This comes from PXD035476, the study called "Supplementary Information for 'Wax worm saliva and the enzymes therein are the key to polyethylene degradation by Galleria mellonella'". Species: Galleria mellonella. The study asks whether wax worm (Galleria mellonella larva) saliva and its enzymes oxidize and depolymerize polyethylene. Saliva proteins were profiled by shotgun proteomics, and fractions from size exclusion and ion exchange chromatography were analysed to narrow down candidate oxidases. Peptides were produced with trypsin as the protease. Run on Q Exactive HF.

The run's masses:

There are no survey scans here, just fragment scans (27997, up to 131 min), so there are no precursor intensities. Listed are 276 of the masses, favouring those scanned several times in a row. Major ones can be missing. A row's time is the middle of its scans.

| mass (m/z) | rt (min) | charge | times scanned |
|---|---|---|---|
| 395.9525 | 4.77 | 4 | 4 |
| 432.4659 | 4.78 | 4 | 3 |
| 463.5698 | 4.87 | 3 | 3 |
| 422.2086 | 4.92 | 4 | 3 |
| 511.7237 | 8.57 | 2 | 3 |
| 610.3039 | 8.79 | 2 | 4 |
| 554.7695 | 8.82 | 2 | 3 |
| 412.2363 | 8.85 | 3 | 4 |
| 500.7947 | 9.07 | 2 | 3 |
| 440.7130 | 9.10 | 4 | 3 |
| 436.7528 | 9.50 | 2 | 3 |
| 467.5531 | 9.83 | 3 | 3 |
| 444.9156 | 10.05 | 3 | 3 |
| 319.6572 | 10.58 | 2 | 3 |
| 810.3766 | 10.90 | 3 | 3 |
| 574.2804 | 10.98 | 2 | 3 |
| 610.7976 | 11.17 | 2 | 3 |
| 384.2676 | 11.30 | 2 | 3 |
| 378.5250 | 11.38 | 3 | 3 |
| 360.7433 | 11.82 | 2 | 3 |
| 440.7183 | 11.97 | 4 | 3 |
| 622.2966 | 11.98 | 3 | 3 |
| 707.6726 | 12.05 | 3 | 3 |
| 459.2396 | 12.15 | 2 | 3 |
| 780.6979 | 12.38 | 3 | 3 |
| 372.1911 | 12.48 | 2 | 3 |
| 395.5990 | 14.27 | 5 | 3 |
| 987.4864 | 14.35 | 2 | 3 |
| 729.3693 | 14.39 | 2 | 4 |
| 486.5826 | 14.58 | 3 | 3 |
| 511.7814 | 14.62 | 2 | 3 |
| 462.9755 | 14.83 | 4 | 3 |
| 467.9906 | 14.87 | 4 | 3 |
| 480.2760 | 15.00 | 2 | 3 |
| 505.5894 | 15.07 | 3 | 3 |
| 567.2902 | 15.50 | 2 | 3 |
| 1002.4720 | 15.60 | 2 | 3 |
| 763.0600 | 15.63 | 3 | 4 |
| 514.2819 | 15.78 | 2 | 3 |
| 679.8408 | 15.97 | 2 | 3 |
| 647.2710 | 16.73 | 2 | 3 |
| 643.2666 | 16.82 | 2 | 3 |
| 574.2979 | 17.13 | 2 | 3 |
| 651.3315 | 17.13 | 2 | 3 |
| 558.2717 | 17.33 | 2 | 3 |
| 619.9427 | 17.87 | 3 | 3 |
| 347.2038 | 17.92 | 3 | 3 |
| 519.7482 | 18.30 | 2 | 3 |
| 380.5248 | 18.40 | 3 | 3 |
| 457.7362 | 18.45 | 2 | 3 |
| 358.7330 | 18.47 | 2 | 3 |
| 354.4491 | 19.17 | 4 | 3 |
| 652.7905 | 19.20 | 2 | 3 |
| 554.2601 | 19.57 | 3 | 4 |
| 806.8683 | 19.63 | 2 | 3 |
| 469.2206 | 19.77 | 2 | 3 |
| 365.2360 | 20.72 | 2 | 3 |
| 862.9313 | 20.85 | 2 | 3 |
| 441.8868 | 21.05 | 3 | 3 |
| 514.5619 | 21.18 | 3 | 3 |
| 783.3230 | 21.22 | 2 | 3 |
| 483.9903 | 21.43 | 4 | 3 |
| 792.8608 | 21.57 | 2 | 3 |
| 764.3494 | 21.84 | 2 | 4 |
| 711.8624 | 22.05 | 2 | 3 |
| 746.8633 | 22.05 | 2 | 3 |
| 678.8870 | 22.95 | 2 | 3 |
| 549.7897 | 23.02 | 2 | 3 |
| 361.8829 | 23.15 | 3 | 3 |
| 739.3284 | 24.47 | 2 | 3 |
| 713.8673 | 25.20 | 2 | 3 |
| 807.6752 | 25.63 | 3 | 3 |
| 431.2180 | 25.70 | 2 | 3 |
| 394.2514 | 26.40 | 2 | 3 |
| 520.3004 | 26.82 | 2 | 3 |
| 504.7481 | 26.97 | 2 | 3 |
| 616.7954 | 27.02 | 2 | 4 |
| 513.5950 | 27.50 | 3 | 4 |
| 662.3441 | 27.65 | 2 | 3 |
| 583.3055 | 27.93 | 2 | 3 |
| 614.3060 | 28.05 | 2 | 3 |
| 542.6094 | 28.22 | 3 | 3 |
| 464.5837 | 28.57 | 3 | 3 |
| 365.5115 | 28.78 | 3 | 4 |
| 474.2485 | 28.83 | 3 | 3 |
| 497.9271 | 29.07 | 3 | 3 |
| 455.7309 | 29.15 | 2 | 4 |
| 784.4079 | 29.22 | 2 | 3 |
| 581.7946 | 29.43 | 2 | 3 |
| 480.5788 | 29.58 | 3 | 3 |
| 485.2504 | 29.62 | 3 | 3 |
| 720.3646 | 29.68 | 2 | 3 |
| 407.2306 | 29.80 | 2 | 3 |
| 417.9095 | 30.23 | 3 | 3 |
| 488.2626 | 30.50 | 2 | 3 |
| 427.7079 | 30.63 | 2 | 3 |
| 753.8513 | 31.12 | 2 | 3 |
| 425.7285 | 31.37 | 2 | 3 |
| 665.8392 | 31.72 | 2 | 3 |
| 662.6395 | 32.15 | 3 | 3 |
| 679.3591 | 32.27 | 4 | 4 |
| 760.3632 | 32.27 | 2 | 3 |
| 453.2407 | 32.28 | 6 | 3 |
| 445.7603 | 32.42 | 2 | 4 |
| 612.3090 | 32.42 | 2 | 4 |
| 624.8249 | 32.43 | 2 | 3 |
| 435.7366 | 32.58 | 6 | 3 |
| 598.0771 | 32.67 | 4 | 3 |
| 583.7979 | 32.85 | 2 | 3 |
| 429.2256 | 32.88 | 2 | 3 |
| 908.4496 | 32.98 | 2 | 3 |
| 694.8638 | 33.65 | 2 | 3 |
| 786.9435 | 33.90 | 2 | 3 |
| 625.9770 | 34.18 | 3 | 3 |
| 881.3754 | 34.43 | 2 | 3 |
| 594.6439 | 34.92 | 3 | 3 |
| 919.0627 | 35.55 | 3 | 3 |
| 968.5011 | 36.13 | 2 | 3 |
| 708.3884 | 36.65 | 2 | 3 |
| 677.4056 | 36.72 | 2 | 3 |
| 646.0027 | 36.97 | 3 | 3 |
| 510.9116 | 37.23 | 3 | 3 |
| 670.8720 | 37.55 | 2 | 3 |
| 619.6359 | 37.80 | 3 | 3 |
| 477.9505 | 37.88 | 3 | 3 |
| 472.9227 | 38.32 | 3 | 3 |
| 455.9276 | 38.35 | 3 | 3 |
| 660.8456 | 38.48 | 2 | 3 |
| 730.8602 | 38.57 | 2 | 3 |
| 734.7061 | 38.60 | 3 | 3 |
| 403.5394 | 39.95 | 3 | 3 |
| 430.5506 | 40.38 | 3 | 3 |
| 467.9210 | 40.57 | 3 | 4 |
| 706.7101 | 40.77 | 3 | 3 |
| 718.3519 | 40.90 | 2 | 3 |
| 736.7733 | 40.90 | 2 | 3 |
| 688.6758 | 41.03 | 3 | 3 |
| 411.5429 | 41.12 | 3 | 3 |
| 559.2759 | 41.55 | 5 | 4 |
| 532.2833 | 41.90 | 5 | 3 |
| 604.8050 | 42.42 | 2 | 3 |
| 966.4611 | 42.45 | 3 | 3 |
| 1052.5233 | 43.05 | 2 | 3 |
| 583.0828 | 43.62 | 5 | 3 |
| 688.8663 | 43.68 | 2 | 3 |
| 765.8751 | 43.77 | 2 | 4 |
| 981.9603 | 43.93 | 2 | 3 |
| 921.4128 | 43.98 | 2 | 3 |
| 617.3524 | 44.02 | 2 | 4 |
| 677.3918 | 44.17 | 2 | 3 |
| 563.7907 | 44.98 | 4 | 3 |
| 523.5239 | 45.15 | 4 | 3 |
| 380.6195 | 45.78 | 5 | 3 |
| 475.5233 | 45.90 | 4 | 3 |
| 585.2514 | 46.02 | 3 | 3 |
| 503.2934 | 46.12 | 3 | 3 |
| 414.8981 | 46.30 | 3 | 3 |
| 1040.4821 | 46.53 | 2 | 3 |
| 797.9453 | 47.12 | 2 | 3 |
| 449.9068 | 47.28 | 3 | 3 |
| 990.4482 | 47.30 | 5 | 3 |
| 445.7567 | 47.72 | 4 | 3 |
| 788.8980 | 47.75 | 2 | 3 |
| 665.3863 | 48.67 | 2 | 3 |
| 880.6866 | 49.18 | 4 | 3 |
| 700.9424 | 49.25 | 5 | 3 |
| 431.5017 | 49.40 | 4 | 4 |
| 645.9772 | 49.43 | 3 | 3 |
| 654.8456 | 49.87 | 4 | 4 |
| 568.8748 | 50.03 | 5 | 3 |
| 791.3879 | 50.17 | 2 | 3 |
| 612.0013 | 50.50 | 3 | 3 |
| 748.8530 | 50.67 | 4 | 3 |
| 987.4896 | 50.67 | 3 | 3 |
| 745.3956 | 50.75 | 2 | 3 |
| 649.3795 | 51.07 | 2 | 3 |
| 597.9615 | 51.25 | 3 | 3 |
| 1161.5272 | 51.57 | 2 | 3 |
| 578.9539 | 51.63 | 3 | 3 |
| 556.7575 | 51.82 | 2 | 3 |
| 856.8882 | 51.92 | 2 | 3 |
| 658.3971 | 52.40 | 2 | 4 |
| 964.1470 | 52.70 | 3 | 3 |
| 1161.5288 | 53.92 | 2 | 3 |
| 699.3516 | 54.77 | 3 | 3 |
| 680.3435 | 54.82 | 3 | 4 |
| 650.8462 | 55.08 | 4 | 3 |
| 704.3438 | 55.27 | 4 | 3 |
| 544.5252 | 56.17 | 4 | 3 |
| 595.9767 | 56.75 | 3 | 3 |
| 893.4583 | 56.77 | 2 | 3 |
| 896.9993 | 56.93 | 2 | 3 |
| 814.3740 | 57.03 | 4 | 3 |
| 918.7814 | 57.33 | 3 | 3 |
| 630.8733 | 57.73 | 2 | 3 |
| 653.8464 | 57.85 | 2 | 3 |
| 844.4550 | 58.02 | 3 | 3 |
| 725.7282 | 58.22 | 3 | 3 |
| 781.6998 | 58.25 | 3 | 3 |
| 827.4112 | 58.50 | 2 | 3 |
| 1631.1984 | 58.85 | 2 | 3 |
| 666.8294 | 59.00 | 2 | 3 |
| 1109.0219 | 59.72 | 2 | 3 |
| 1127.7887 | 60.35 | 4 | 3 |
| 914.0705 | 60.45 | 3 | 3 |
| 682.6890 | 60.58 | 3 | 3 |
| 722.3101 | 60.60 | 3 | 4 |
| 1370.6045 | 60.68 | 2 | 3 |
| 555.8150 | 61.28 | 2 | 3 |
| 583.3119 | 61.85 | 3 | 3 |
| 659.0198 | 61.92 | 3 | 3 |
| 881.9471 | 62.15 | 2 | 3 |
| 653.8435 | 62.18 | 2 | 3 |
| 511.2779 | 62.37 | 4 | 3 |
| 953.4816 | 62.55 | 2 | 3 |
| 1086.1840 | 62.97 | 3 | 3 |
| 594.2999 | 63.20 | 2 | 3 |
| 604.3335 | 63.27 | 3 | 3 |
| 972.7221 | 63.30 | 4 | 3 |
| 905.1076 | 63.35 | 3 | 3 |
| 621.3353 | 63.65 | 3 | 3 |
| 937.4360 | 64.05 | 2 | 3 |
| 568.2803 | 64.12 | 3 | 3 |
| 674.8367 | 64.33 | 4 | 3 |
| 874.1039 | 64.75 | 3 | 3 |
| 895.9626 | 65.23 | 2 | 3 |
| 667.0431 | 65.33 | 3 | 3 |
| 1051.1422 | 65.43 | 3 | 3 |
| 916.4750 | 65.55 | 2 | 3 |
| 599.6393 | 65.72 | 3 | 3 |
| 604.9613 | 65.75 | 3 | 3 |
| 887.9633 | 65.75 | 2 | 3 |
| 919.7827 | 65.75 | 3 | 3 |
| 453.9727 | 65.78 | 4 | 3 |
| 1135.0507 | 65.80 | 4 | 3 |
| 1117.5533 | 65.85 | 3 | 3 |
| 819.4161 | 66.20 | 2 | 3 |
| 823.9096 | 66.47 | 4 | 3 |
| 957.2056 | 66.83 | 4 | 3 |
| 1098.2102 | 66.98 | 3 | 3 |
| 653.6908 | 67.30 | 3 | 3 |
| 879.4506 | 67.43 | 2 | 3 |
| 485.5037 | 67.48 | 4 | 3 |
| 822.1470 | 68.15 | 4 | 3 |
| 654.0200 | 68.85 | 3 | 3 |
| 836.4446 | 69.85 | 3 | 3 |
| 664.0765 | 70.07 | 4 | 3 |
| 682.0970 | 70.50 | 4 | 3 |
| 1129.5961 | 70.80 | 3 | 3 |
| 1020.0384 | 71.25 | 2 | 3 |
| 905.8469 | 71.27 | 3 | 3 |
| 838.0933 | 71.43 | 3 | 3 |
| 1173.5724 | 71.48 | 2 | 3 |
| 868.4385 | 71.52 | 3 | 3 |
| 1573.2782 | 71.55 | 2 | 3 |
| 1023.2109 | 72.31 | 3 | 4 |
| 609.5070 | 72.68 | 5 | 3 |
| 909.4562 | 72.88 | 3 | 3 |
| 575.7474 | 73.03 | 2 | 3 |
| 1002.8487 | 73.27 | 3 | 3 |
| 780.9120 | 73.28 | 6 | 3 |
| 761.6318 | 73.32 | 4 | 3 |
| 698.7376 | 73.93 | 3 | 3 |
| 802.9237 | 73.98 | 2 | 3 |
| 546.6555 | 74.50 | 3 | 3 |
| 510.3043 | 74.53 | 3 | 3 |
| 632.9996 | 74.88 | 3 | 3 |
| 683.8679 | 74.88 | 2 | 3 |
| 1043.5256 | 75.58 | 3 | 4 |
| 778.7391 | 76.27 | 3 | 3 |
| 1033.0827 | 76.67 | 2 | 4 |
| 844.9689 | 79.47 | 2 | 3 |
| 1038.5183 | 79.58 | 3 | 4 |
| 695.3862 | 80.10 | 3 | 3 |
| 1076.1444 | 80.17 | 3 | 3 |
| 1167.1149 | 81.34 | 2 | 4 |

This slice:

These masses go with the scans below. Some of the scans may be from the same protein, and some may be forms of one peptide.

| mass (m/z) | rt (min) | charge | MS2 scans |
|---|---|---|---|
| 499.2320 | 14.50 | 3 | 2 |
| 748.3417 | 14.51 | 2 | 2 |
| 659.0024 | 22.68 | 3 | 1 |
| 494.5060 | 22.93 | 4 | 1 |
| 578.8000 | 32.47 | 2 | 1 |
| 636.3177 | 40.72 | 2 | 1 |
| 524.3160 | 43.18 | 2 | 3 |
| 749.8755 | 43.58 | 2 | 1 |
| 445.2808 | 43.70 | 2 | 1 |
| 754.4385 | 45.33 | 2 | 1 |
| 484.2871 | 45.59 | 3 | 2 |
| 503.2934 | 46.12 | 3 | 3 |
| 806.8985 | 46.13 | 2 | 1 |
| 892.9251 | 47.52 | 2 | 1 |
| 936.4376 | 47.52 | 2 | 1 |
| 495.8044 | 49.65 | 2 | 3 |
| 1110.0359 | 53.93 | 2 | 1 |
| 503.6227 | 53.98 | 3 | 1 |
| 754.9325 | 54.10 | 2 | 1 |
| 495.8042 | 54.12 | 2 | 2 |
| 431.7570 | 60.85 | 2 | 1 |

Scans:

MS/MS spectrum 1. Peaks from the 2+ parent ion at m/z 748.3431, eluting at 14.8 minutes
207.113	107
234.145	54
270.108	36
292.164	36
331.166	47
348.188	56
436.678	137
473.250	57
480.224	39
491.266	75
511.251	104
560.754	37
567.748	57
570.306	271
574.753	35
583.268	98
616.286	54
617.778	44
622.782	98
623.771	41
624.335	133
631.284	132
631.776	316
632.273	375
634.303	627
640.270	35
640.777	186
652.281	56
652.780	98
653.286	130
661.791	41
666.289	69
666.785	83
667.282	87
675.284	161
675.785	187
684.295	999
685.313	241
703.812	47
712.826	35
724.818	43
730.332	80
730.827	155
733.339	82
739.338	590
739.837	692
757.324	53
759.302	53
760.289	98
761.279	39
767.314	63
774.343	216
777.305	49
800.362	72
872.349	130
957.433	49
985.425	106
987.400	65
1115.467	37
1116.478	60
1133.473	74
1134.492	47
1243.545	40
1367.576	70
Fragment matches: y2 +SK at 234.145; y3 +N at 348.188; y4 +Y at 511.251; y5 +L at 624.335; y6 +D(ca) at 777.305; y9 +QEV at 1133.473; y10++ +K at 631.284; y11++ +Y at 712.826; b4 at 491.266; b7 +EVD(ca) at 872.349; b7++ at 436.678; b8 +L at 985.425; b9++ +Y at 574.753; b10++ +N at 631.776; b11++ +S at 675.284; y3-NH3 at 331.166; y6-H2O at 759.302; y6-NH3 at 760.289; y8-H2O at 987.400; y9-H2O at 1115.467; y10-H2O at 1243.545; y10-NH3++ at 622.782; y11-H2O++ at 703.812; b4-H2O at 473.250; b11-H2O++ at 666.289; b11-NH3++ at 666.785; a2 at 207.113; a8 at 957.433; prec-H2O++ at 739.338; prec-NH3++ at 739.837; int(YK) at 292.164; b10++ isotope at 632.273; b11-NH3++ isotope at 667.282; b11++ isotope at 675.785
Sequences that fit:
1) AYKQEVDLYNSK, carrying a calcium ion in place of two protons (+37.947 Da) at an undetermined site: fairly confident, 90%
From: Arylphorin (LOC113516268, Q24995)

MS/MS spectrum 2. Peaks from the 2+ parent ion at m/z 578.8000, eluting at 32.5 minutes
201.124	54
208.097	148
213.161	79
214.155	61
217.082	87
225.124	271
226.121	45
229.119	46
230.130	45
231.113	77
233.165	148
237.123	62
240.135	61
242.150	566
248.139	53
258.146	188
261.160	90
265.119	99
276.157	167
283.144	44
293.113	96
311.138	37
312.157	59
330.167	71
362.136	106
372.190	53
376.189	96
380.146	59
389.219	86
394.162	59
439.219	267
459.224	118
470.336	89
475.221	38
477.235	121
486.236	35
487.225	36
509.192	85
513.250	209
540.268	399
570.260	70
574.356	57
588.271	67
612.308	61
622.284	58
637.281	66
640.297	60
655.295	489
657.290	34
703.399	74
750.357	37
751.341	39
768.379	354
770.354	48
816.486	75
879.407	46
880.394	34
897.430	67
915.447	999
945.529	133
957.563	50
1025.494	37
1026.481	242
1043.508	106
Fragment matches: y2 +EK at 276.157; y3 +Y at 439.219; y4 +T at 540.268; y5 +D at 655.295; y6 +I at 768.379; y7 +F at 915.447; y8 +Q at 1043.508; b2 +IQ at 242.150; b3 +F at 389.219; y2-H2O at 258.146; y5-H2O at 637.281; y7-H2O at 897.430; y8-H2O at 1025.494; y8-NH3 at 1026.481; y8-H2O++ at 513.250; b2-NH3 at 225.124; b3-NH3 at 372.190; a2 at 214.155; int(ID-CO) at 201.124; int(DT) at 217.082; int(ID) at 229.119; int(FI-CO) at 233.165; int(TY-CO) at 237.123; int(FI) at 261.160; int(TY) at 265.119; int(YE) at 293.113; int(IDT-H2O) at 312.157; int(IDT) at 330.167; int(DTY-H2O) at 362.136; int(FID) at 376.189; int(DTY) at 380.146; int(TYE) at 394.162; int(FIDT) at 477.235; int(DTYE) at 509.192
Sequences that fit:
1) IQFIDTYEK: confident, 99%
From: Arylphorin (LOC113516268, Q24995)

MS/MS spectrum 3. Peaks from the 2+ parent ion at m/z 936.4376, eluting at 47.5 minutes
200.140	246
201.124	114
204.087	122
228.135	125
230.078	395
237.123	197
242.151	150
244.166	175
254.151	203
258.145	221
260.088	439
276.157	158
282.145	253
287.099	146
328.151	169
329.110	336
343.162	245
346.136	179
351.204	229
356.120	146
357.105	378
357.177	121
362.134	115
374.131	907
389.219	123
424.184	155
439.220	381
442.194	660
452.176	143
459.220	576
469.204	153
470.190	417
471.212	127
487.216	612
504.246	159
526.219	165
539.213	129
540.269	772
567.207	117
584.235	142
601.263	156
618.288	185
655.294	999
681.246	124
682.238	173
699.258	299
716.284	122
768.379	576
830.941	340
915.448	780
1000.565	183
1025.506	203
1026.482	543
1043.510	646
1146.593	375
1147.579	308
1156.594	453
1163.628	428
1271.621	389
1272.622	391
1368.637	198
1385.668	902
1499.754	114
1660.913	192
Relative to scan 2, the neutral mass is about 715.28 Da heavier. Recurring here: that scan's y2, y3, y4, y5, y6, y7 and y8.
Fragment matches: y2 +EK at 276.157; y3 +Y at 439.220; y4 +T at 540.269; y5 +D at 655.294; y6 +I at 768.379; y7 +F at 915.448; y8 +Q at 1043.510; y9 +I at 1156.594; y10 +D at 1271.621; y11 +N at 1385.668; b3 +SGD at 260.088; b4 +N at 374.131; b5 +I at 487.216; b6 +N at 601.263; b7 +D at 716.284; y2-H2O at 258.145; y8-H2O at 1025.506; y8-NH3 at 1026.482; y11-NH3 at 1368.637; b4-H2O at 356.120; b4-NH3 at 357.105; b5-H2O at 469.204; b5-NH3 at 470.190; b6-NH3 at 584.235; b7-NH3 at 699.258; a4 at 346.136; a5 at 459.220; int(NI-CO) at 200.140; int(NI) at 228.135; int(DN) at 230.078; int(IQ) at 242.151; int(GDN) at 287.099; int(DNI) at 343.162; int(DIQ) at 357.177; int(IQF) at 389.219; int(DIQF) at 504.246; y10 isotope at 1272.622
Sequences that fit:
1) SGDNINDIQFIDTYEK: confident, 99%
From: Arylphorin (LOC113516268, Q24995)

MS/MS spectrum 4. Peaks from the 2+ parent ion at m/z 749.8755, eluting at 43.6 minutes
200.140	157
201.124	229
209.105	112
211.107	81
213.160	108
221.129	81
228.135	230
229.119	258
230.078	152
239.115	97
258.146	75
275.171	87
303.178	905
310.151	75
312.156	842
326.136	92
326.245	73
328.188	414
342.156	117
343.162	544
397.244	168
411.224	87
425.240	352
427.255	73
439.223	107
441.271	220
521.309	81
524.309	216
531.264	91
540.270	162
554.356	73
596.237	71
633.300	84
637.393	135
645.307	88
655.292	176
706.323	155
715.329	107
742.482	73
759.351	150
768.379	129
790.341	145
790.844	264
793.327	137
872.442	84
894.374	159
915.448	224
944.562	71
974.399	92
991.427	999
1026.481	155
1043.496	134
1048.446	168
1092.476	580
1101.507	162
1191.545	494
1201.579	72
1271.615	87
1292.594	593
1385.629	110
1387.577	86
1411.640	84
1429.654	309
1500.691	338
Against scan 2, this peptide measures about 342.15 Da heavier. Recurring here: scan 2's y3, y4, y5, y6, y7 and y8.
Fragment matches: y3 +YEK at 439.223; y4 +T at 540.270; y5 +D at 655.292; y6 +I at 768.379; y7 +F at 915.448; y8 +Q at 1043.496; y10 +DI at 1271.615; b2 +IN at 228.135; b3 +D at 343.162; y2-H2O at 258.146; y8-NH3 at 1026.481; b2-NH3 at 211.107; b3-NH3 at 326.136; a2 at 200.140
Sequences that fit:
1) INDIQFIDTYEK: confident, 99%
From: Arylphorin (LOC113516268, Q24995)

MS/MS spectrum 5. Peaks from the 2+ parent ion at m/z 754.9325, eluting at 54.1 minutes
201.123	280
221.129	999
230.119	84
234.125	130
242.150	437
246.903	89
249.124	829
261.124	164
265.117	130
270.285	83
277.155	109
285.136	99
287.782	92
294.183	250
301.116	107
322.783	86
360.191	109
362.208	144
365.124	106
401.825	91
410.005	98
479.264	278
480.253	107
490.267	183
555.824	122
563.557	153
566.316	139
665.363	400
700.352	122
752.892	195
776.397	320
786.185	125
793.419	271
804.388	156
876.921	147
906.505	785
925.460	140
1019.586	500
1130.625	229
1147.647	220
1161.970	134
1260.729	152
Fragment matches: y2 +FK at 294.183; y4 +GQ at 479.264; y5 +K(cm) at 665.363; y6 +Q at 793.419; y7 +L at 906.505; y8 +L at 1019.586; y9 +Q at 1147.647; y10 +L at 1260.729; b2 +TF at 249.124; b3 +L at 362.208; b4 +Q at 490.267; y2-NH3 at 277.155; y6-NH3 at 776.397; y9-NH3 at 1130.625; a2 at 221.129; int(LQ) at 242.150
Sequences that fit:
1) TFLQLLQK(cm)GQFK: leaning, 75%
2) anything else: doubtful, 25%
From: Arylphorin (LOC113516268, Q24995), if the peptide is right

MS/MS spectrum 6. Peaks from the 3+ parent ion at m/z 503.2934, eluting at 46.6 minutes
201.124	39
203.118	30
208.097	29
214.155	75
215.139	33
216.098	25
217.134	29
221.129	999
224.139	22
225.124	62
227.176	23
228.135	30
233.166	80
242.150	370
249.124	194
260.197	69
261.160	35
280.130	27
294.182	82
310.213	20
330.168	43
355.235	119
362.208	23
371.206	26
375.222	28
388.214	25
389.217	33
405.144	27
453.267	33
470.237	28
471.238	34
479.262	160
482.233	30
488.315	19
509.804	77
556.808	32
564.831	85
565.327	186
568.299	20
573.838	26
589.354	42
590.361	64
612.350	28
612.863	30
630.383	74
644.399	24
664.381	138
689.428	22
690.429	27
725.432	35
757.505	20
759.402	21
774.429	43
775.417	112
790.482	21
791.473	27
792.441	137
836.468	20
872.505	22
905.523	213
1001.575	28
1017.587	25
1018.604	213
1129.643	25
Fragment matches: y2 +FK at 294.182; y4 +GQ at 479.262; y5 +K(cam) at 664.381; y6 +Q at 792.441; y7 +L at 905.523; y7++ at 453.267; y8 +L at 1018.604; y8++ at 509.804; y9++ +Q at 573.838; y10++ +L at 630.383; b2 +TF at 249.124; b3 +L at 362.208; y6-NH3 at 775.417; y6-NH3++ at 388.214; y8-NH3 at 1001.575; y9-NH3 at 1129.643; y9-NH3++ at 565.327; a2 at 221.129; int(LQ-CO) at 214.155; int(LL) at 227.176; int(FL-CO) at 233.166; int(LQ) at 242.150; int(FL) at 261.160; int(LQL) at 355.235; int(QK(cam)G) at 371.206; int(FLQ) at 389.217
Sequences that fit:
1) TFLQLLQK(cam)GQFK: leaning, 75%
2) anything else: doubtful, 25%
From: Arylphorin (LOC113516268, Q24995), if the peptide is right

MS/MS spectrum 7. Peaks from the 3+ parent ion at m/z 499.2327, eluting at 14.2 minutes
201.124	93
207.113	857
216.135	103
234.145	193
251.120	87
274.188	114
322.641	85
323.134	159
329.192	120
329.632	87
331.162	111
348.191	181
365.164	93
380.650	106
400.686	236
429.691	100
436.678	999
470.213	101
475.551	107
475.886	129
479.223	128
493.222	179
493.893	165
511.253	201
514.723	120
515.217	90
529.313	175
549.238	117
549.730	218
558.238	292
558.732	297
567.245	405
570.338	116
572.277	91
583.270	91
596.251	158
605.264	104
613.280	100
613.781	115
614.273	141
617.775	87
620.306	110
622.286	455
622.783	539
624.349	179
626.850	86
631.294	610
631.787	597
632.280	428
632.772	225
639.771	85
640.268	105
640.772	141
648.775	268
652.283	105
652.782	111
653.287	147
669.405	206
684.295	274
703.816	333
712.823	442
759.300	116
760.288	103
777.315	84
The same neutral mass as scan 1, at another charge. A modification may sit on another residue here, which would move the fragments between the two sites. Recurring here: that scan's b7++, y2, y3, y4, y10++ and y11++.
Fragment matches: y2 +SK at 234.145; y3 +N at 348.191; y4 +Y at 511.253; y9++ at 567.245; y10++ +K at 631.294; y11++ +Y at 712.823; y11+++ at 475.551; b5++ at 329.632; b7++ +VD at 436.678; b8++ +L at 493.222; y2-H2O at 216.135; y3-NH3 at 331.162; y9-H2O++ at 558.238; y9-NH3++ at 558.732; y10-H2O++ at 622.286; y10-NH3++ at 622.783; y11-H2O++ at 703.816; a2 at 207.113; y11+++ isotope at 475.886
Sequences that fit:
1) AYKQEVDLYNSK plus a calcium ion in place of two protons (+37.947 Da), site not determined: fairly confident, 90%
From: Arylphorin (LOC113516268, Q24995)

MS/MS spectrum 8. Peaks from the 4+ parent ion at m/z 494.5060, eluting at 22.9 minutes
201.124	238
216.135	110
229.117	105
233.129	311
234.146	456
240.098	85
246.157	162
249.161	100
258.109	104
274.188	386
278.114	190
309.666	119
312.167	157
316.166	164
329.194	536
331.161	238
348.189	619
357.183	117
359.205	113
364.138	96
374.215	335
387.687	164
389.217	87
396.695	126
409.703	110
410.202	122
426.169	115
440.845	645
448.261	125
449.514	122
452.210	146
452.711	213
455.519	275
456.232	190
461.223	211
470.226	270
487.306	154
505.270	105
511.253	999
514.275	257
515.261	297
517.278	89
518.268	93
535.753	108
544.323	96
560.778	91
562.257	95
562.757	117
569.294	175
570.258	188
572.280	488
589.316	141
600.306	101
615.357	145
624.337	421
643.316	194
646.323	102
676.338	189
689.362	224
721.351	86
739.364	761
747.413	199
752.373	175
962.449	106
Fragment matches: y2 +SK at 234.146; y3 +N at 348.189; y4 +Y at 511.253; y5 +L at 624.337; y6 +D at 739.364; b4 at 518.268; b5 +A at 589.316; b6 +Y at 752.373; b9++ +KQE at 569.294; b11++ +VD at 676.338; y2-H2O at 216.135; y3-NH3 at 331.161; y6-H2O at 721.351; b5-NH3 at 572.280; b9-NH3++ at 560.778
Sequences that fit:
1) GQFK(cam)AYKQEVDLYNSK: doubtful, 35%
2) (cam)-GQFKAYKQEVDLYNSK: doubtful, 35%
3) anything else: doubtful, 30%
From: Arylphorin (LOC113516268, Q24995), if the peptide is right

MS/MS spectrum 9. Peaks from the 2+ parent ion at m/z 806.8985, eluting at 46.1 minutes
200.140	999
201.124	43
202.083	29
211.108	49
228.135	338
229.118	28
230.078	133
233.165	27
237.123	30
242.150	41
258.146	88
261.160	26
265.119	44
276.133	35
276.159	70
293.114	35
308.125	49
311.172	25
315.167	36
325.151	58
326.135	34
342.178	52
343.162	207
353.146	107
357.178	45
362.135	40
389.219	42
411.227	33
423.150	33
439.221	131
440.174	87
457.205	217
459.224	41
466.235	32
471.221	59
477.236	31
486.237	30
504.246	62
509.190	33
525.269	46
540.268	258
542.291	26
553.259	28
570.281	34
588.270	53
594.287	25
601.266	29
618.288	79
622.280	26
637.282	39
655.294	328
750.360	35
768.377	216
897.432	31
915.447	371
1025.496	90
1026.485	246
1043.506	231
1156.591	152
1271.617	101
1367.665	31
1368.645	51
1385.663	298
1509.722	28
Relative to scan 4, this peptide measures about 114.05 Da heavier. The peaks in common include scan 4's y3, y4, y5, y6, y7, y8 and y10. Shifted by that mass: scan 4's b2 to 342.178 (b3 here), b3 to 457.205 (b4 here).
Fragment matches: y2 +EK at 276.159; y3 +Y at 439.221; y4 +T at 540.268; y5 +D at 655.294; y6 +I at 768.377; y7 +F at 915.447; y8 +Q at 1043.506; y9 +I at 1156.591; y10 +D at 1271.617; y11 +N at 1385.663; b2 +NI at 228.135; b3 +N at 342.178; b4 +D at 457.205; y2-H2O at 258.146; y5-H2O at 637.282; y7-H2O at 897.432; y8-H2O at 1025.496; y8-NH3 at 1026.485; y11-NH3 at 1368.645; b2-NH3 at 211.108; b3-NH3 at 325.151; b4-NH3 at 440.174; b5-NH3 at 553.259; a2 at 200.140; int(DI-CO) at 201.124; int(ND-CO) at 202.083; int(DI) at 229.118; int(ND) at 230.078; int(FI-CO) at 233.165; int(TY-CO) at 237.123; int(IQ) at 242.150; int(FI) at 261.160; int(TY) at 265.119; int(QF) at 276.133; int(YE) at 293.114; int(IND) at 343.162; int(DIQ) at 357.178; int(IQF) at 389.219; int(NDIQ) at 471.221; int(FIDT) at 477.236; int(DIQF) at 504.246; int(DTYE) at 509.190
Sequences that fit:
1) NINDIQFIDTYEK: confident, 99%
From: Arylphorin (LOC113516268, Q24995)

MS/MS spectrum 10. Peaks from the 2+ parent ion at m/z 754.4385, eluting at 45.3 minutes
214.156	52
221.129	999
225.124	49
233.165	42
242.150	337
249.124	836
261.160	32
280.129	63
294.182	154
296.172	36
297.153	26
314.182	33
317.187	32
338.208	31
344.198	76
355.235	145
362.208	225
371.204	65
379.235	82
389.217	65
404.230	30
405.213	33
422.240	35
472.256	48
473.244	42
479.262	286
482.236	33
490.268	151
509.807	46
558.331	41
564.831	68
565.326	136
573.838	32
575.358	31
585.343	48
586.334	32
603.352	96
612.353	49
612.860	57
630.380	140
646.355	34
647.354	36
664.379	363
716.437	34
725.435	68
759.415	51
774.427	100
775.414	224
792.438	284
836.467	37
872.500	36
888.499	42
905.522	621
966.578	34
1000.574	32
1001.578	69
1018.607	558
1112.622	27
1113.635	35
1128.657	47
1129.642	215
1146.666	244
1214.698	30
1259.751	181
Fragment matches: y2 +FK at 294.182; y3 +Q at 422.240; y4 +G at 479.262; y5 +K(cam) at 664.379; y6 +Q at 792.438; y7 +L at 905.522; y8 +L at 1018.607; y8++ at 509.807; y9 +Q at 1146.666; y9++ at 573.838; y10 +L at 1259.751; y10++ at 630.380; b2 +TF at 249.124; b3 +L at 362.208; b4 +Q at 490.268; b5 +L at 603.352; b6 +L at 716.437; b10 at 1214.698; y3-H2O at 404.230; y3-NH3 at 405.213; y5-NH3 at 647.354; y6-NH3 at 775.414; y7-NH3 at 888.499; y8-NH3 at 1001.578; y9-NH3 at 1129.642; y9-NH3++ at 565.326; b3-H2O at 344.198; b4-H2O at 472.256; b4-NH3 at 473.244; b5-H2O at 585.343; a2 at 221.129; a5 at 575.358; int(LQ-CO) at 214.156; int(FL-CO) at 233.165; int(LQ) at 242.150; int(FL) at 261.160; int(QK(cam)) at 314.182; int(LQL) at 355.235; int(QK(cam)G) at 371.204; int(FLQ) at 389.217
Sequences that fit:
1) TFLQLLQK(cam)GQFK: fairly confident, 90%
From: Arylphorin (LOC113516268, Q24995)

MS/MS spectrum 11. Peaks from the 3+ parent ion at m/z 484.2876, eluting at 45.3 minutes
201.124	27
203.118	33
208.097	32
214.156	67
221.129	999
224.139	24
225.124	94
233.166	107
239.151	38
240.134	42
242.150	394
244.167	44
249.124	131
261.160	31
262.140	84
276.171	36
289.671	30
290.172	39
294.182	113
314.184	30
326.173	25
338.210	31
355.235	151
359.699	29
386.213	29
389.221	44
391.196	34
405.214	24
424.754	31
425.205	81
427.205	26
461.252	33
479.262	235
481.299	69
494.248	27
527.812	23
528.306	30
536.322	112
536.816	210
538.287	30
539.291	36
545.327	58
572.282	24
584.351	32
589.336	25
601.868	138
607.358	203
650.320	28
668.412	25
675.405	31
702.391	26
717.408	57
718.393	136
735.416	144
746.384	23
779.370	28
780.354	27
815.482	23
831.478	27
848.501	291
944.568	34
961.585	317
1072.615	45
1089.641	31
Relative to scan 10, the neutral mass is about 57.02 Da lighter. The peaks in common include scan 10's b2, y2 and y4. Moved by the same mass, divided by the ion's charge: scan 10's y5 to 607.358, y6 to 735.416, y7 to 848.501, y8 to 961.585, y8++ to 481.299.
Fragment matches: y2 +FK at 294.182; y4 +GQ at 479.262; y4++ at 240.134; y5 +K at 607.358; y6 +Q at 735.416; y7 +L at 848.501; y7++ at 424.754; y8 +L at 961.585; y8++ at 481.299; y9 +Q at 1089.641; y9++ at 545.327; y10++ +L at 601.868; y11++ +F at 675.405; b2 +TF at 249.124; y2-H2O at 276.171; y3-NH3 at 405.214; y4-H2O at 461.252; y6-NH3 at 718.393; y6-NH3++ at 359.699; y7-NH3 at 831.478; y9-NH3 at 1072.615; y9-NH3++ at 536.816; a2 at 221.129; int(LQ-CO) at 214.156; int(FL-CO) at 233.166; int(LQ) at 242.150; int(FL) at 261.160; int(QKG) at 314.184; int(LQL) at 355.235; int(FLQ) at 389.221
Sequences that fit:
1) TFLQLLQKGQFK: confident, 99%
From: Arylphorin (LOC113516268, Q24995)

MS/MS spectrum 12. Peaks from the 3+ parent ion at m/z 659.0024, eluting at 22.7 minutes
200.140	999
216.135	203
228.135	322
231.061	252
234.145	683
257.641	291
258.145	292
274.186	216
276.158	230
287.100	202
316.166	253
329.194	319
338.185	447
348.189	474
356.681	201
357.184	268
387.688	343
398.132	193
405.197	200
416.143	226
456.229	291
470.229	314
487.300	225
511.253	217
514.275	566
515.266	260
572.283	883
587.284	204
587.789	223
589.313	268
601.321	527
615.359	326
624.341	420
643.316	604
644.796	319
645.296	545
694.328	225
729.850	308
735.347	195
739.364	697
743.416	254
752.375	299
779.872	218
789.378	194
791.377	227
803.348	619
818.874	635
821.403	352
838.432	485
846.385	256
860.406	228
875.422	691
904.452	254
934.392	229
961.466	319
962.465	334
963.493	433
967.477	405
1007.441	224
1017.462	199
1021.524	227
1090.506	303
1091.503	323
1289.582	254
Compared with scan 7, this peptide measures about 479.31 Da heavier. The peaks in common include scan 7's y2, y3 and y4.
Fragment matches: y2 +SK at 234.145; y3 +N at 348.189; y4 +Y at 511.253; y5 +L at 624.341; y6 +D at 739.364; y7 +V at 838.432; y8 +E at 967.477; b5 at 589.313; b6 +Y at 752.375; y2-H2O at 216.135; y7-NH3 at 821.403; b5-NH3 at 572.283; b6-NH3 at 735.347
Sequences that fit:
1) GQFK(cam)AYKQEVDLYNSK: tentative, 50%
2) (cam)-GQFKAYKQEVDLYNSK: doubtful, 20%
3) anything else: doubtful, 30%
From: Arylphorin (LOC113516268, Q24995), if the peptide is right

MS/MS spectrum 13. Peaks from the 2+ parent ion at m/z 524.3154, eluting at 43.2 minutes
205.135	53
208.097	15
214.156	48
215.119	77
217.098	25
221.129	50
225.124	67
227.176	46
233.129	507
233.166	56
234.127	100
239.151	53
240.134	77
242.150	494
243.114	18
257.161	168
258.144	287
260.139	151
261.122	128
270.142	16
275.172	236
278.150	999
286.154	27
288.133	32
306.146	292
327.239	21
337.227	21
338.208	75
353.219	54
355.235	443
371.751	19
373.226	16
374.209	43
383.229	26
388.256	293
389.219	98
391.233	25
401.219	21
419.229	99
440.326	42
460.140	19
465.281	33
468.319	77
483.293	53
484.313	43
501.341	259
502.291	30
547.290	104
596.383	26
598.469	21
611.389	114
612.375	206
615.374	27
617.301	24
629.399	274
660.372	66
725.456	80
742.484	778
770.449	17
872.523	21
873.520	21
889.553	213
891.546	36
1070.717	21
Fragment matches: y2 +QK at 275.172; y3 +L at 388.256; y4 +L at 501.341; y5 +Q at 629.399; y6 +L at 742.484; y7 +F at 889.553; b2 +(cam)-TF at 306.146; b3 +L at 419.229; b4 +Q at 547.290; b5 +L at 660.372; y2-H2O at 257.161; y2-NH3 at 258.144; y4-NH3 at 484.313; y5-NH3 at 612.375; y6-NH3 at 725.456; y7-NH3 at 872.523; b2-H2O at 288.133; b3-H2O at 401.219; a2 at 278.150; a3 at 391.233; int(LQ-CO) at 214.156; int(LL) at 227.176; int(LQ) at 242.150; int(LQL) at 355.235; int(FLQ) at 389.219; int(LQLL) at 468.319; int(QLLQ) at 483.293; y7-NH3 isotope at 873.520
Sequences that fit:
1) (cam)-TFLQLLQK: fairly confident, 85%
2) anything else: doubtful, 15%
From: Arylphorin (LOC113516268, Q24995)

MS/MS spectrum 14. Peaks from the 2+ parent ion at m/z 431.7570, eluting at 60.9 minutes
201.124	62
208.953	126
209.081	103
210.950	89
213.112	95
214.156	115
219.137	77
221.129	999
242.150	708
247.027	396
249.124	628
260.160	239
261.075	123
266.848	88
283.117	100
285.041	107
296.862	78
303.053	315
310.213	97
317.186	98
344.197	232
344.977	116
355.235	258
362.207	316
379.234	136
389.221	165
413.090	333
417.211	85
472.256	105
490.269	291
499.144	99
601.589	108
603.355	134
Against scan 10, this peptide measures about 645.36 Da lighter. The peaks in common include scan 10's b2, b3, b4 and b5. Moved by the same mass: scan 10's y7 to 260.160 (y2 here).
Fragment matches: y2 +LQ at 260.160; b2 +TF at 249.124; b3 +L at 362.207; b4 +Q at 490.269; b5 +L at 603.355; y2-H2O at 242.150; y3-H2O at 355.235; b3-H2O at 344.197; b4-H2O at 472.256; a2 at 221.129; int(FLQ) at 389.221
Sequences that fit:
1) TFLQLLQ: fairly confident, 85%
2) anything else: doubtful, 15%
From: Arylphorin (LOC113516268, Q24995)

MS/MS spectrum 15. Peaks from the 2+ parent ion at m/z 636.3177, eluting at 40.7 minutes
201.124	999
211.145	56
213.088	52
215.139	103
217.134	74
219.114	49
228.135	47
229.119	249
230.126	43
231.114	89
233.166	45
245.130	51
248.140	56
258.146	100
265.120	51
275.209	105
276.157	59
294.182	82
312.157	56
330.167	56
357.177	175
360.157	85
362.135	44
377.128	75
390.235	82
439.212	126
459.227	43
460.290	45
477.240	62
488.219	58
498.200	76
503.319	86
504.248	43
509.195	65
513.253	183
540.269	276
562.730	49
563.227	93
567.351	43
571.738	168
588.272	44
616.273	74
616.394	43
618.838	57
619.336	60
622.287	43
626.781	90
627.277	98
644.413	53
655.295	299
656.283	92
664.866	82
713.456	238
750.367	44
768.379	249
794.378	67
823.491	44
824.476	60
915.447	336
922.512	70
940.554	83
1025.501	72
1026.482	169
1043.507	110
Compared with scan 2, the neutral mass is about 115.04 Da heavier. The peaks in common include that scan's y2, y4, y5, y6, y7 and y8. Shifted by that mass: scan 2's b2 to 357.177 (b3 here), b3 to 504.248 (b4 here).
Fragment matches: y2 +EK at 276.157; y4 +TY at 540.269; y5 +D at 655.295; y6 +I at 768.379; y7 +F at 915.447; y8 +Q at 1043.507; b2 +DI at 229.119; b3 +Q at 357.177; b4 +F at 504.248; y2-H2O at 258.146; y6-H2O at 750.367; y8-H2O at 1025.501; y8-NH3 at 1026.482; y8-H2O++ at 513.253; a2 at 201.124; int(TY) at 265.120; int(IDT-H2O) at 312.157; int(IDT) at 330.167
Sequences that fit:
1) DIQFIDTYEK: fairly confident, 90%
From: Arylphorin (LOC113516268, Q24995)

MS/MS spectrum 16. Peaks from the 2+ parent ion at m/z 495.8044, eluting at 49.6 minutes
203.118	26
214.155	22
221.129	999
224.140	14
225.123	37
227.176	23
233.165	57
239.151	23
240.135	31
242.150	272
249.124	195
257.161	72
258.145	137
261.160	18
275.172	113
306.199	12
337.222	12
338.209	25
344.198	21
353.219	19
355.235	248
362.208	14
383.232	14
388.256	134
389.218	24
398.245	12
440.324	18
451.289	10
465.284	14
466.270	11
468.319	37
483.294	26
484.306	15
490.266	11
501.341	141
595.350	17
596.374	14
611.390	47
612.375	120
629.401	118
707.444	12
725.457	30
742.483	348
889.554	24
Compared with scan 13, this peptide measures about 57.02 Da lighter. Recurring here: scan 13's y2, y3, y4, y5, y6 and y7. Shifted by that mass: scan 13's b2 to 249.124, b3 to 362.208, b4 to 490.266.
Fragment matches: y2 +QK at 275.172; y3 +L at 388.256; y4 +L at 501.341; y5 +Q at 629.401; y6 +L at 742.483; y7 +F at 889.554; b2 +TF at 249.124; b3 +L at 362.208; b4 +Q at 490.266; y2-H2O at 257.161; y2-NH3 at 258.145; y5-NH3 at 612.375; y6-NH3 at 725.457; b3-H2O at 344.198; a2 at 221.129; int(LQ-CO) at 214.155; int(LL) at 227.176; int(FL-CO) at 233.165; int(LQ) at 242.150; int(FL) at 261.160; int(LQL) at 355.235; int(FLQ) at 389.218; int(LQLL) at 468.319; int(QLLQ) at 483.294
Sequences that fit:
1) TFLQLLQK: confident, 99%
From: Arylphorin (LOC113516268, Q24995)

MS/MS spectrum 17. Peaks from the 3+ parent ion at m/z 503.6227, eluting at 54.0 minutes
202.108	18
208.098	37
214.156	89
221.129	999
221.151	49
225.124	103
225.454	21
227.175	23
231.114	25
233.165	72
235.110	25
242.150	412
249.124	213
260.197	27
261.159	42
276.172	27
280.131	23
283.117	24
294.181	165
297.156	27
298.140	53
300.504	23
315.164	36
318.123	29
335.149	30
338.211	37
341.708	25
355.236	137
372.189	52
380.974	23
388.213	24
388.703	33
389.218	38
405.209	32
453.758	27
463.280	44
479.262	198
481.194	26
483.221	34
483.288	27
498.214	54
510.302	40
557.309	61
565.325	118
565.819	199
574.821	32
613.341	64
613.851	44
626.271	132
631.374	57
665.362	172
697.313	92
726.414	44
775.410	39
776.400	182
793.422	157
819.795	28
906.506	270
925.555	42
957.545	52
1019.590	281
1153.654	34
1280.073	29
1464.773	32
Compared with scan 10, this peptide measures about 0.98 Da heavier. Recurring here: scan 10's b2, y2 and y4. Moved by the same mass, divided by the ion's charge: that scan's y5 to 665.362, y6 to 793.422, y7 to 906.506, y8 to 1019.590, y8++ to 510.302.
Fragment matches: y2 +FK at 294.181; y4 +GQ at 479.262; y5 +K(cm) at 665.362; y6 +Q at 793.422; y7 +L at 906.506; y7++ at 453.758; y8 +L at 1019.590; y8++ at 510.302; b2 +TF at 249.124; y2-H2O at 276.172; y6-NH3 at 776.400; y6-NH3++ at 388.703; y9-NH3++ at 565.819; b2-H2O at 231.114; a2 at 221.129; int(LQ-CO) at 214.156; int(LL) at 227.175; int(FL-CO) at 233.165; int(LQ) at 242.150; int(FL) at 261.159; int(LQL) at 355.236; int(QK(cm)G) at 372.189; int(FLQ) at 389.218
Sequences that fit:
1) TFLQLLQK(cm)GQFK: leaning, 75%
2) anything else: doubtful, 25%
From: Arylphorin (LOC113516268, Q24995), if the peptide is right

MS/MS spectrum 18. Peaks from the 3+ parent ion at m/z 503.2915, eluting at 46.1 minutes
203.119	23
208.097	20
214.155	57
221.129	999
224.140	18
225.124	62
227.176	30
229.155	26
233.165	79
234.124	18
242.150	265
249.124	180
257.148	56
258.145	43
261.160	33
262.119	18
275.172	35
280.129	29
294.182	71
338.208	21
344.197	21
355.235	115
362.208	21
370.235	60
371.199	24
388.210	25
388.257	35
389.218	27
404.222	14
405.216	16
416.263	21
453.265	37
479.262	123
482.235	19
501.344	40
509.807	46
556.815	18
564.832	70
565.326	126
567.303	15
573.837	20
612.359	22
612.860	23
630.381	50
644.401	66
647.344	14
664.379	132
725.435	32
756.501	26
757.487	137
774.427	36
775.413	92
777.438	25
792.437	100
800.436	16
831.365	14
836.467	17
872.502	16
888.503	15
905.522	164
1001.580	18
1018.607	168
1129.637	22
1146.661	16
Same neutral mass as scan 10, at another charge. The peaks in common include scan 10's y5, y6, y7, y8, y8++, y9, y9++ and y10++.
Fragment matches: y2 +FK at 294.182; y4 +GQ at 479.262; y5 +K(cam) at 664.379; y6 +Q at 792.437; y7 +L at 905.522; y7++ at 453.265; y8 +L at 1018.607; y8++ at 509.807; y9 +Q at 1146.661; y9++ at 573.837; y10++ +L at 630.381; b2 +TF at 249.124; b3 +L at 362.208; y3-NH3 at 405.216; y6-NH3 at 775.413; y6-NH3++ at 388.210; y7-NH3 at 888.503; y8-NH3 at 1001.580; y9-NH3 at 1129.637; y9-NH3++ at 565.326; b3-H2O at 344.197; a2 at 221.129; int(LQ-CO) at 214.155; int(LL) at 227.176; int(FL-CO) at 233.165; int(LQ) at 242.150; int(FL) at 261.160; int(LQL) at 355.235; int(FLQ) at 389.218
Sequences that fit:
1) TFLQLLQK(cam)GQFK: leaning, 75%
2) anything else: doubtful, 25%
From: Arylphorin (LOC113516268, Q24995), if the peptide is right

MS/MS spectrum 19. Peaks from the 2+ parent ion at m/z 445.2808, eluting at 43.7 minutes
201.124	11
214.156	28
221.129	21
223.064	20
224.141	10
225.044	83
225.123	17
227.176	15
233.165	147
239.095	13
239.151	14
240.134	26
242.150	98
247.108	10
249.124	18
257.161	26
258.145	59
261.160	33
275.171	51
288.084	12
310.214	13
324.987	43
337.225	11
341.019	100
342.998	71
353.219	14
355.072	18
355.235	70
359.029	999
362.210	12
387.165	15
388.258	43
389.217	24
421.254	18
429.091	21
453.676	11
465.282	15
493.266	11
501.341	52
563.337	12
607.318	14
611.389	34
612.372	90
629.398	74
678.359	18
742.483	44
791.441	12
Compared with scan 16, the neutral mass is about 101.05 Da lighter. Recurring here: that scan's y2, y3, y4, y5 and y6. Moved by the same mass: that scan's b3 to 261.160 (b2 here), b4 to 389.217 (b3 here).
Fragment matches: y2 +QK at 275.171; y3 +L at 388.258; y4 +L at 501.341; y5 +Q at 629.398; y6 +L at 742.483; b2 +FL at 261.160; b3 +Q at 389.217; y2-H2O at 257.161; y2-NH3 at 258.145; y5-NH3 at 612.372; a2 at 233.165; int(LQL) at 355.235
Sequences that fit:
1) FLQLLQK: confident, 99%
From: Arylphorin (LOC113516268, Q24995)

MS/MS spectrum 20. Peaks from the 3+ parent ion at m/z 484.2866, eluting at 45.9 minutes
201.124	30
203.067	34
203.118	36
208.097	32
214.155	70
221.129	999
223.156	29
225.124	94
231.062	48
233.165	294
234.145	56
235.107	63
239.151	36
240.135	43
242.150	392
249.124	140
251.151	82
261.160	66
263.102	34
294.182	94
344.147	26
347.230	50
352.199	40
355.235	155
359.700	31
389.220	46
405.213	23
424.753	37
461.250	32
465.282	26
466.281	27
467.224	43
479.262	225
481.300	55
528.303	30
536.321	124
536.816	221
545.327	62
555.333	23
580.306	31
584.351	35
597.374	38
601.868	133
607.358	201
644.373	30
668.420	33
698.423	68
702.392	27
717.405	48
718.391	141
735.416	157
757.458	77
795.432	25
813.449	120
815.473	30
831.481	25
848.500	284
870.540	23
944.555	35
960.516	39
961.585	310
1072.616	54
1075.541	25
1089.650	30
The same precursor as scan 11. Shared peaks include scan 11's y6, y7, y7++, y8, y8++, y9, y9++ and y10++.
Fragment matches: y2 +FK at 294.182; y4 +GQ at 479.262; y4++ at 240.135; y5 +K at 607.358; y6 +Q at 735.416; y7 +L at 848.500; y7++ at 424.753; y8 +L at 961.585; y8++ at 481.300; y9 +Q at 1089.650; y9++ at 545.327; y10++ +L at 601.868; b2 +TF at 249.124; y3-NH3 at 405.213; y4-H2O at 461.250; y6-NH3 at 718.391; y6-NH3++ at 359.700; y7-NH3 at 831.481; y8-NH3 at 944.555; y9-NH3 at 1072.616; y9-NH3++ at 536.816; b6-H2O at 698.423; a2 at 221.129; int(LQ-CO) at 214.155; int(FL-CO) at 233.165; int(LQ) at 242.150; int(FL) at 261.160; int(LQL) at 355.235; int(FLQ) at 389.220
Sequences that fit:
1) TFLQLLQKGQFK: confident, 99%
From: Arylphorin (LOC113516268, Q24995)

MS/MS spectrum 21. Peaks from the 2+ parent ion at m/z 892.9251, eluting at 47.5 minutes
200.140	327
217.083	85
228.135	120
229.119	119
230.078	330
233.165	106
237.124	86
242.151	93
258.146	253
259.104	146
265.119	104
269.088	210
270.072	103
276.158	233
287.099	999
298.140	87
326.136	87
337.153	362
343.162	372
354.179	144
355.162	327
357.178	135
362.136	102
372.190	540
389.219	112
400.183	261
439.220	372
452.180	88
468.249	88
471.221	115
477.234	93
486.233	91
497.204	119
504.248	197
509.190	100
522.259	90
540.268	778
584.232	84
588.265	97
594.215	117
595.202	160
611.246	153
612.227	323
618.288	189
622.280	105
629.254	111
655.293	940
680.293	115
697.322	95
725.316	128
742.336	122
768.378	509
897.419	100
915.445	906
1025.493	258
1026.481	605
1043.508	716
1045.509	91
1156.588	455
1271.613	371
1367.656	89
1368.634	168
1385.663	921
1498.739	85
Against scan 3, the neutral mass is about 87.02 Da lighter. Recurring here: scan 3's y4, y5, y6, y7, y8, y9, y10 and y11. Moved by the same mass: that scan's b4 to 287.099 (b3 here), b5 to 400.183 (b4 here), b7 to 629.254 (b6 here).
Fragment matches: y2 +EK at 276.158; y3 +Y at 439.220; y4 +T at 540.268; y5 +D at 655.293; y6 +I at 768.378; y7 +F at 915.445; y8 +Q at 1043.508; y8++ at 522.259; y9 +I at 1156.588; y10 +D at 1271.613; y11 +N at 1385.663; y12 +I at 1498.739; b3 +GDN at 287.099; b4 +I at 400.183; b6 +ND at 629.254; b7 +I at 742.336; y2-H2O at 258.146; y8-H2O at 1025.493; y8-NH3 at 1026.481; y11-H2O at 1367.656; y11-NH3 at 1368.634; b3-H2O at 269.088; b3-NH3 at 270.072; b5-NH3 at 497.204; b6-H2O at 611.246; b6-NH3 at 612.227; b7-NH3 at 725.316; a3 at 259.104; a4 at 372.190; int(NI-CO) at 200.140; int(DT) at 217.083; int(NI) at 228.135; int(DI) at 229.119; int(DN) at 230.078; int(TY-CO) at 237.124; int(IQ) at 242.151; int(TY) at 265.119; int(DNI) at 343.162; int(DIQ) at 357.178; int(IQF) at 389.219; int(NDIQ) at 471.221; int(FIDT) at 477.234; int(DIQF) at 504.248; int(DTYE) at 509.190
Sequences that fit:
1) GDNINDIQFIDTYEK: confident, 99%
From: Arylphorin (LOC113516268, Q24995)

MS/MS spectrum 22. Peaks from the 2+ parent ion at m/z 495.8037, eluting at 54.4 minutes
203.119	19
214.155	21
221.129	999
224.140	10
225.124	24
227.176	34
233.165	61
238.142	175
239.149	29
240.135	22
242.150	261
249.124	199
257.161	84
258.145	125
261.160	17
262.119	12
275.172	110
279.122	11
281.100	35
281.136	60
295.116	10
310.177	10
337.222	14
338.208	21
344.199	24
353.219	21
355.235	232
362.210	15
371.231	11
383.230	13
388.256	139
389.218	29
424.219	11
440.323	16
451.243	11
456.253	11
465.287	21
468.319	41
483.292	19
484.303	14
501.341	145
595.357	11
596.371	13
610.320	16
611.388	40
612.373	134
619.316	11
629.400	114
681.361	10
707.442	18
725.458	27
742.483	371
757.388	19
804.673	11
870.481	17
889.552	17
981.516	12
Same precursor as scan 16, but 5 min later. Recurring here: scan 16's b2, b3, y2, y3, y4, y5, y6 and y7.
Fragment matches: y2 +QK at 275.172; y3 +L at 388.256; y4 +L at 501.341; y5 +Q at 629.400; y6 +L at 742.483; y7 +F at 889.552; b2 +TF at 249.124; b3 +L at 362.210; y2-H2O at 257.161; y2-NH3 at 258.145; y3-NH3 at 371.231; y5-NH3 at 612.373; y6-NH3 at 725.458; b3-H2O at 344.199; a2 at 221.129; int(LQ-CO) at 214.155; int(LL) at 227.176; int(FL-CO) at 233.165; int(LQ) at 242.150; int(FL) at 261.160; int(LQL) at 355.235; int(FLQ) at 389.218; int(LQLL) at 468.319; int(QLLQ) at 483.292
Sequences that fit:
1) TFLQLLQK: confident, 99%
From: Arylphorin (LOC113516268, Q24995)

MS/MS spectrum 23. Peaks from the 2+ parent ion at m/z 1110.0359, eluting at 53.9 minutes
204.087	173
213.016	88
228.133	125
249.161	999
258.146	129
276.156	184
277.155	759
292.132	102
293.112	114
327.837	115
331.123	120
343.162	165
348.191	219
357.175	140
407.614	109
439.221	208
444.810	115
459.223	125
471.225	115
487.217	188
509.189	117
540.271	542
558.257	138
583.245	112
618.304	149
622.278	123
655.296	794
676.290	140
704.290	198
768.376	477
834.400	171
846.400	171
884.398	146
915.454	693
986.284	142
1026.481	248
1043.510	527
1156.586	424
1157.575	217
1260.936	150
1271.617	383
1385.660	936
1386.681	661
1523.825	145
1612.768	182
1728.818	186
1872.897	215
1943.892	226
Relative to scan 3, the neutral mass is about 347.20 Da heavier. Shared peaks include scan 3's y4, y5, y6, y7, y8, y9, y10 and y11. Shifted by that mass: that scan's b5 to 834.400 (b8 here).
Fragment matches: y2 +EK at 276.156; y3 +Y at 439.221; y4 +T at 540.271; y5 +D at 655.296; y6 +I at 768.376; y7 +F at 915.454; y8 +Q at 1043.510; y9 +I at 1156.586; y10 +D at 1271.617; y11 +N at 1385.660; y13 +NI at 1612.768; b2 +YL at 277.155; b3 +A at 348.191; b8 at 834.400; b17 at 1943.892; y2-H2O at 258.146; y8-NH3 at 1026.481; y15-NH3++ at 884.398; b7-NH3 at 704.290; a2 at 249.161; int(NI) at 228.133; int(YE) at 293.112; int(ASGD) at 331.123; int(DNI) at 343.162; int(DIQ) at 357.175; int(DTYE) at 509.189
Sequences that fit:
1) YLASGDNINDIQFIDTYEK: confident, 99%
From: Arylphorin (LOC113516268, Q24995)

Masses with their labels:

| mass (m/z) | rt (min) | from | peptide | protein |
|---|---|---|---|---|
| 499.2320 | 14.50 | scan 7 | AYKQEVDLYNSK and a calcium ion in place of two protons (+37.947 Da), position not fixed by the fragments | LOC113516268 |
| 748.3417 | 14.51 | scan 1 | AYKQEVDLYNSK with a calcium ion in place of two protons (+37.947 Da) (unlocalised) | LOC113516268 |
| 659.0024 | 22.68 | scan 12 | GQFK(cam)AYKQEVDLYNSK (uncertain) | LOC113516268, if the peptide is right |
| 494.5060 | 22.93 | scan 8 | GQFK(cam)AYKQEVDLYNSK (only a guess) | LOC113516268, if the peptide is right |
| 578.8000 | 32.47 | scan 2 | IQFIDTYEK | LOC113516268 |
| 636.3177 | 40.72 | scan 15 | DIQFIDTYEK | LOC113516268 |
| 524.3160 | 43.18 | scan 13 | (cam)-TFLQLLQK | LOC113516268 |
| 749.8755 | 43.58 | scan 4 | INDIQFIDTYEK | LOC113516268 |
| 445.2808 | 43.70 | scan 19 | FLQLLQK | LOC113516268 |
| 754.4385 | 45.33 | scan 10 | TFLQLLQK(cam)GQFK | LOC113516268 |
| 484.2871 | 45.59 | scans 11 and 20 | TFLQLLQKGQFK | LOC113516268 |
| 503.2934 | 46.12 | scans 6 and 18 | TFLQLLQK(cam)GQFK (uncertain) | LOC113516268, if the peptide is right |
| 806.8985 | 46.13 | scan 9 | NINDIQFIDTYEK | LOC113516268 |
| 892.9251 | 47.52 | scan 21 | GDNINDIQFIDTYEK | LOC113516268 |
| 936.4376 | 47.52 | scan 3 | SGDNINDIQFIDTYEK | LOC113516268 |
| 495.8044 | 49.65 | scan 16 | TFLQLLQK | LOC113516268 |
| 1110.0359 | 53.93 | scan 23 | YLASGDNINDIQFIDTYEK | LOC113516268 |
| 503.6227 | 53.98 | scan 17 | TFLQLLQK(cm)GQFK (uncertain) | LOC113516268, if the peptide is right |
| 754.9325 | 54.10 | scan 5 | TFLQLLQK(cm)GQFK (uncertain) | LOC113516268, if the peptide is right |
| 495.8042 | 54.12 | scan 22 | TFLQLLQK | LOC113516268 |
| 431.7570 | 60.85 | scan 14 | TFLQLLQ | LOC113516268 |

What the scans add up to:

- Scans 1, 2, 3, 4, 7, 9, 10, 11, 13, 14, 15, 16, 19, 20, 21, 22 and 23: 12 peptides of Arylphorin (LOC113516268, Q24995). These scans cover residues 321-363 of its 702 residues. Scans 5, 6, 8, 12, 17 and 18 may belong here too.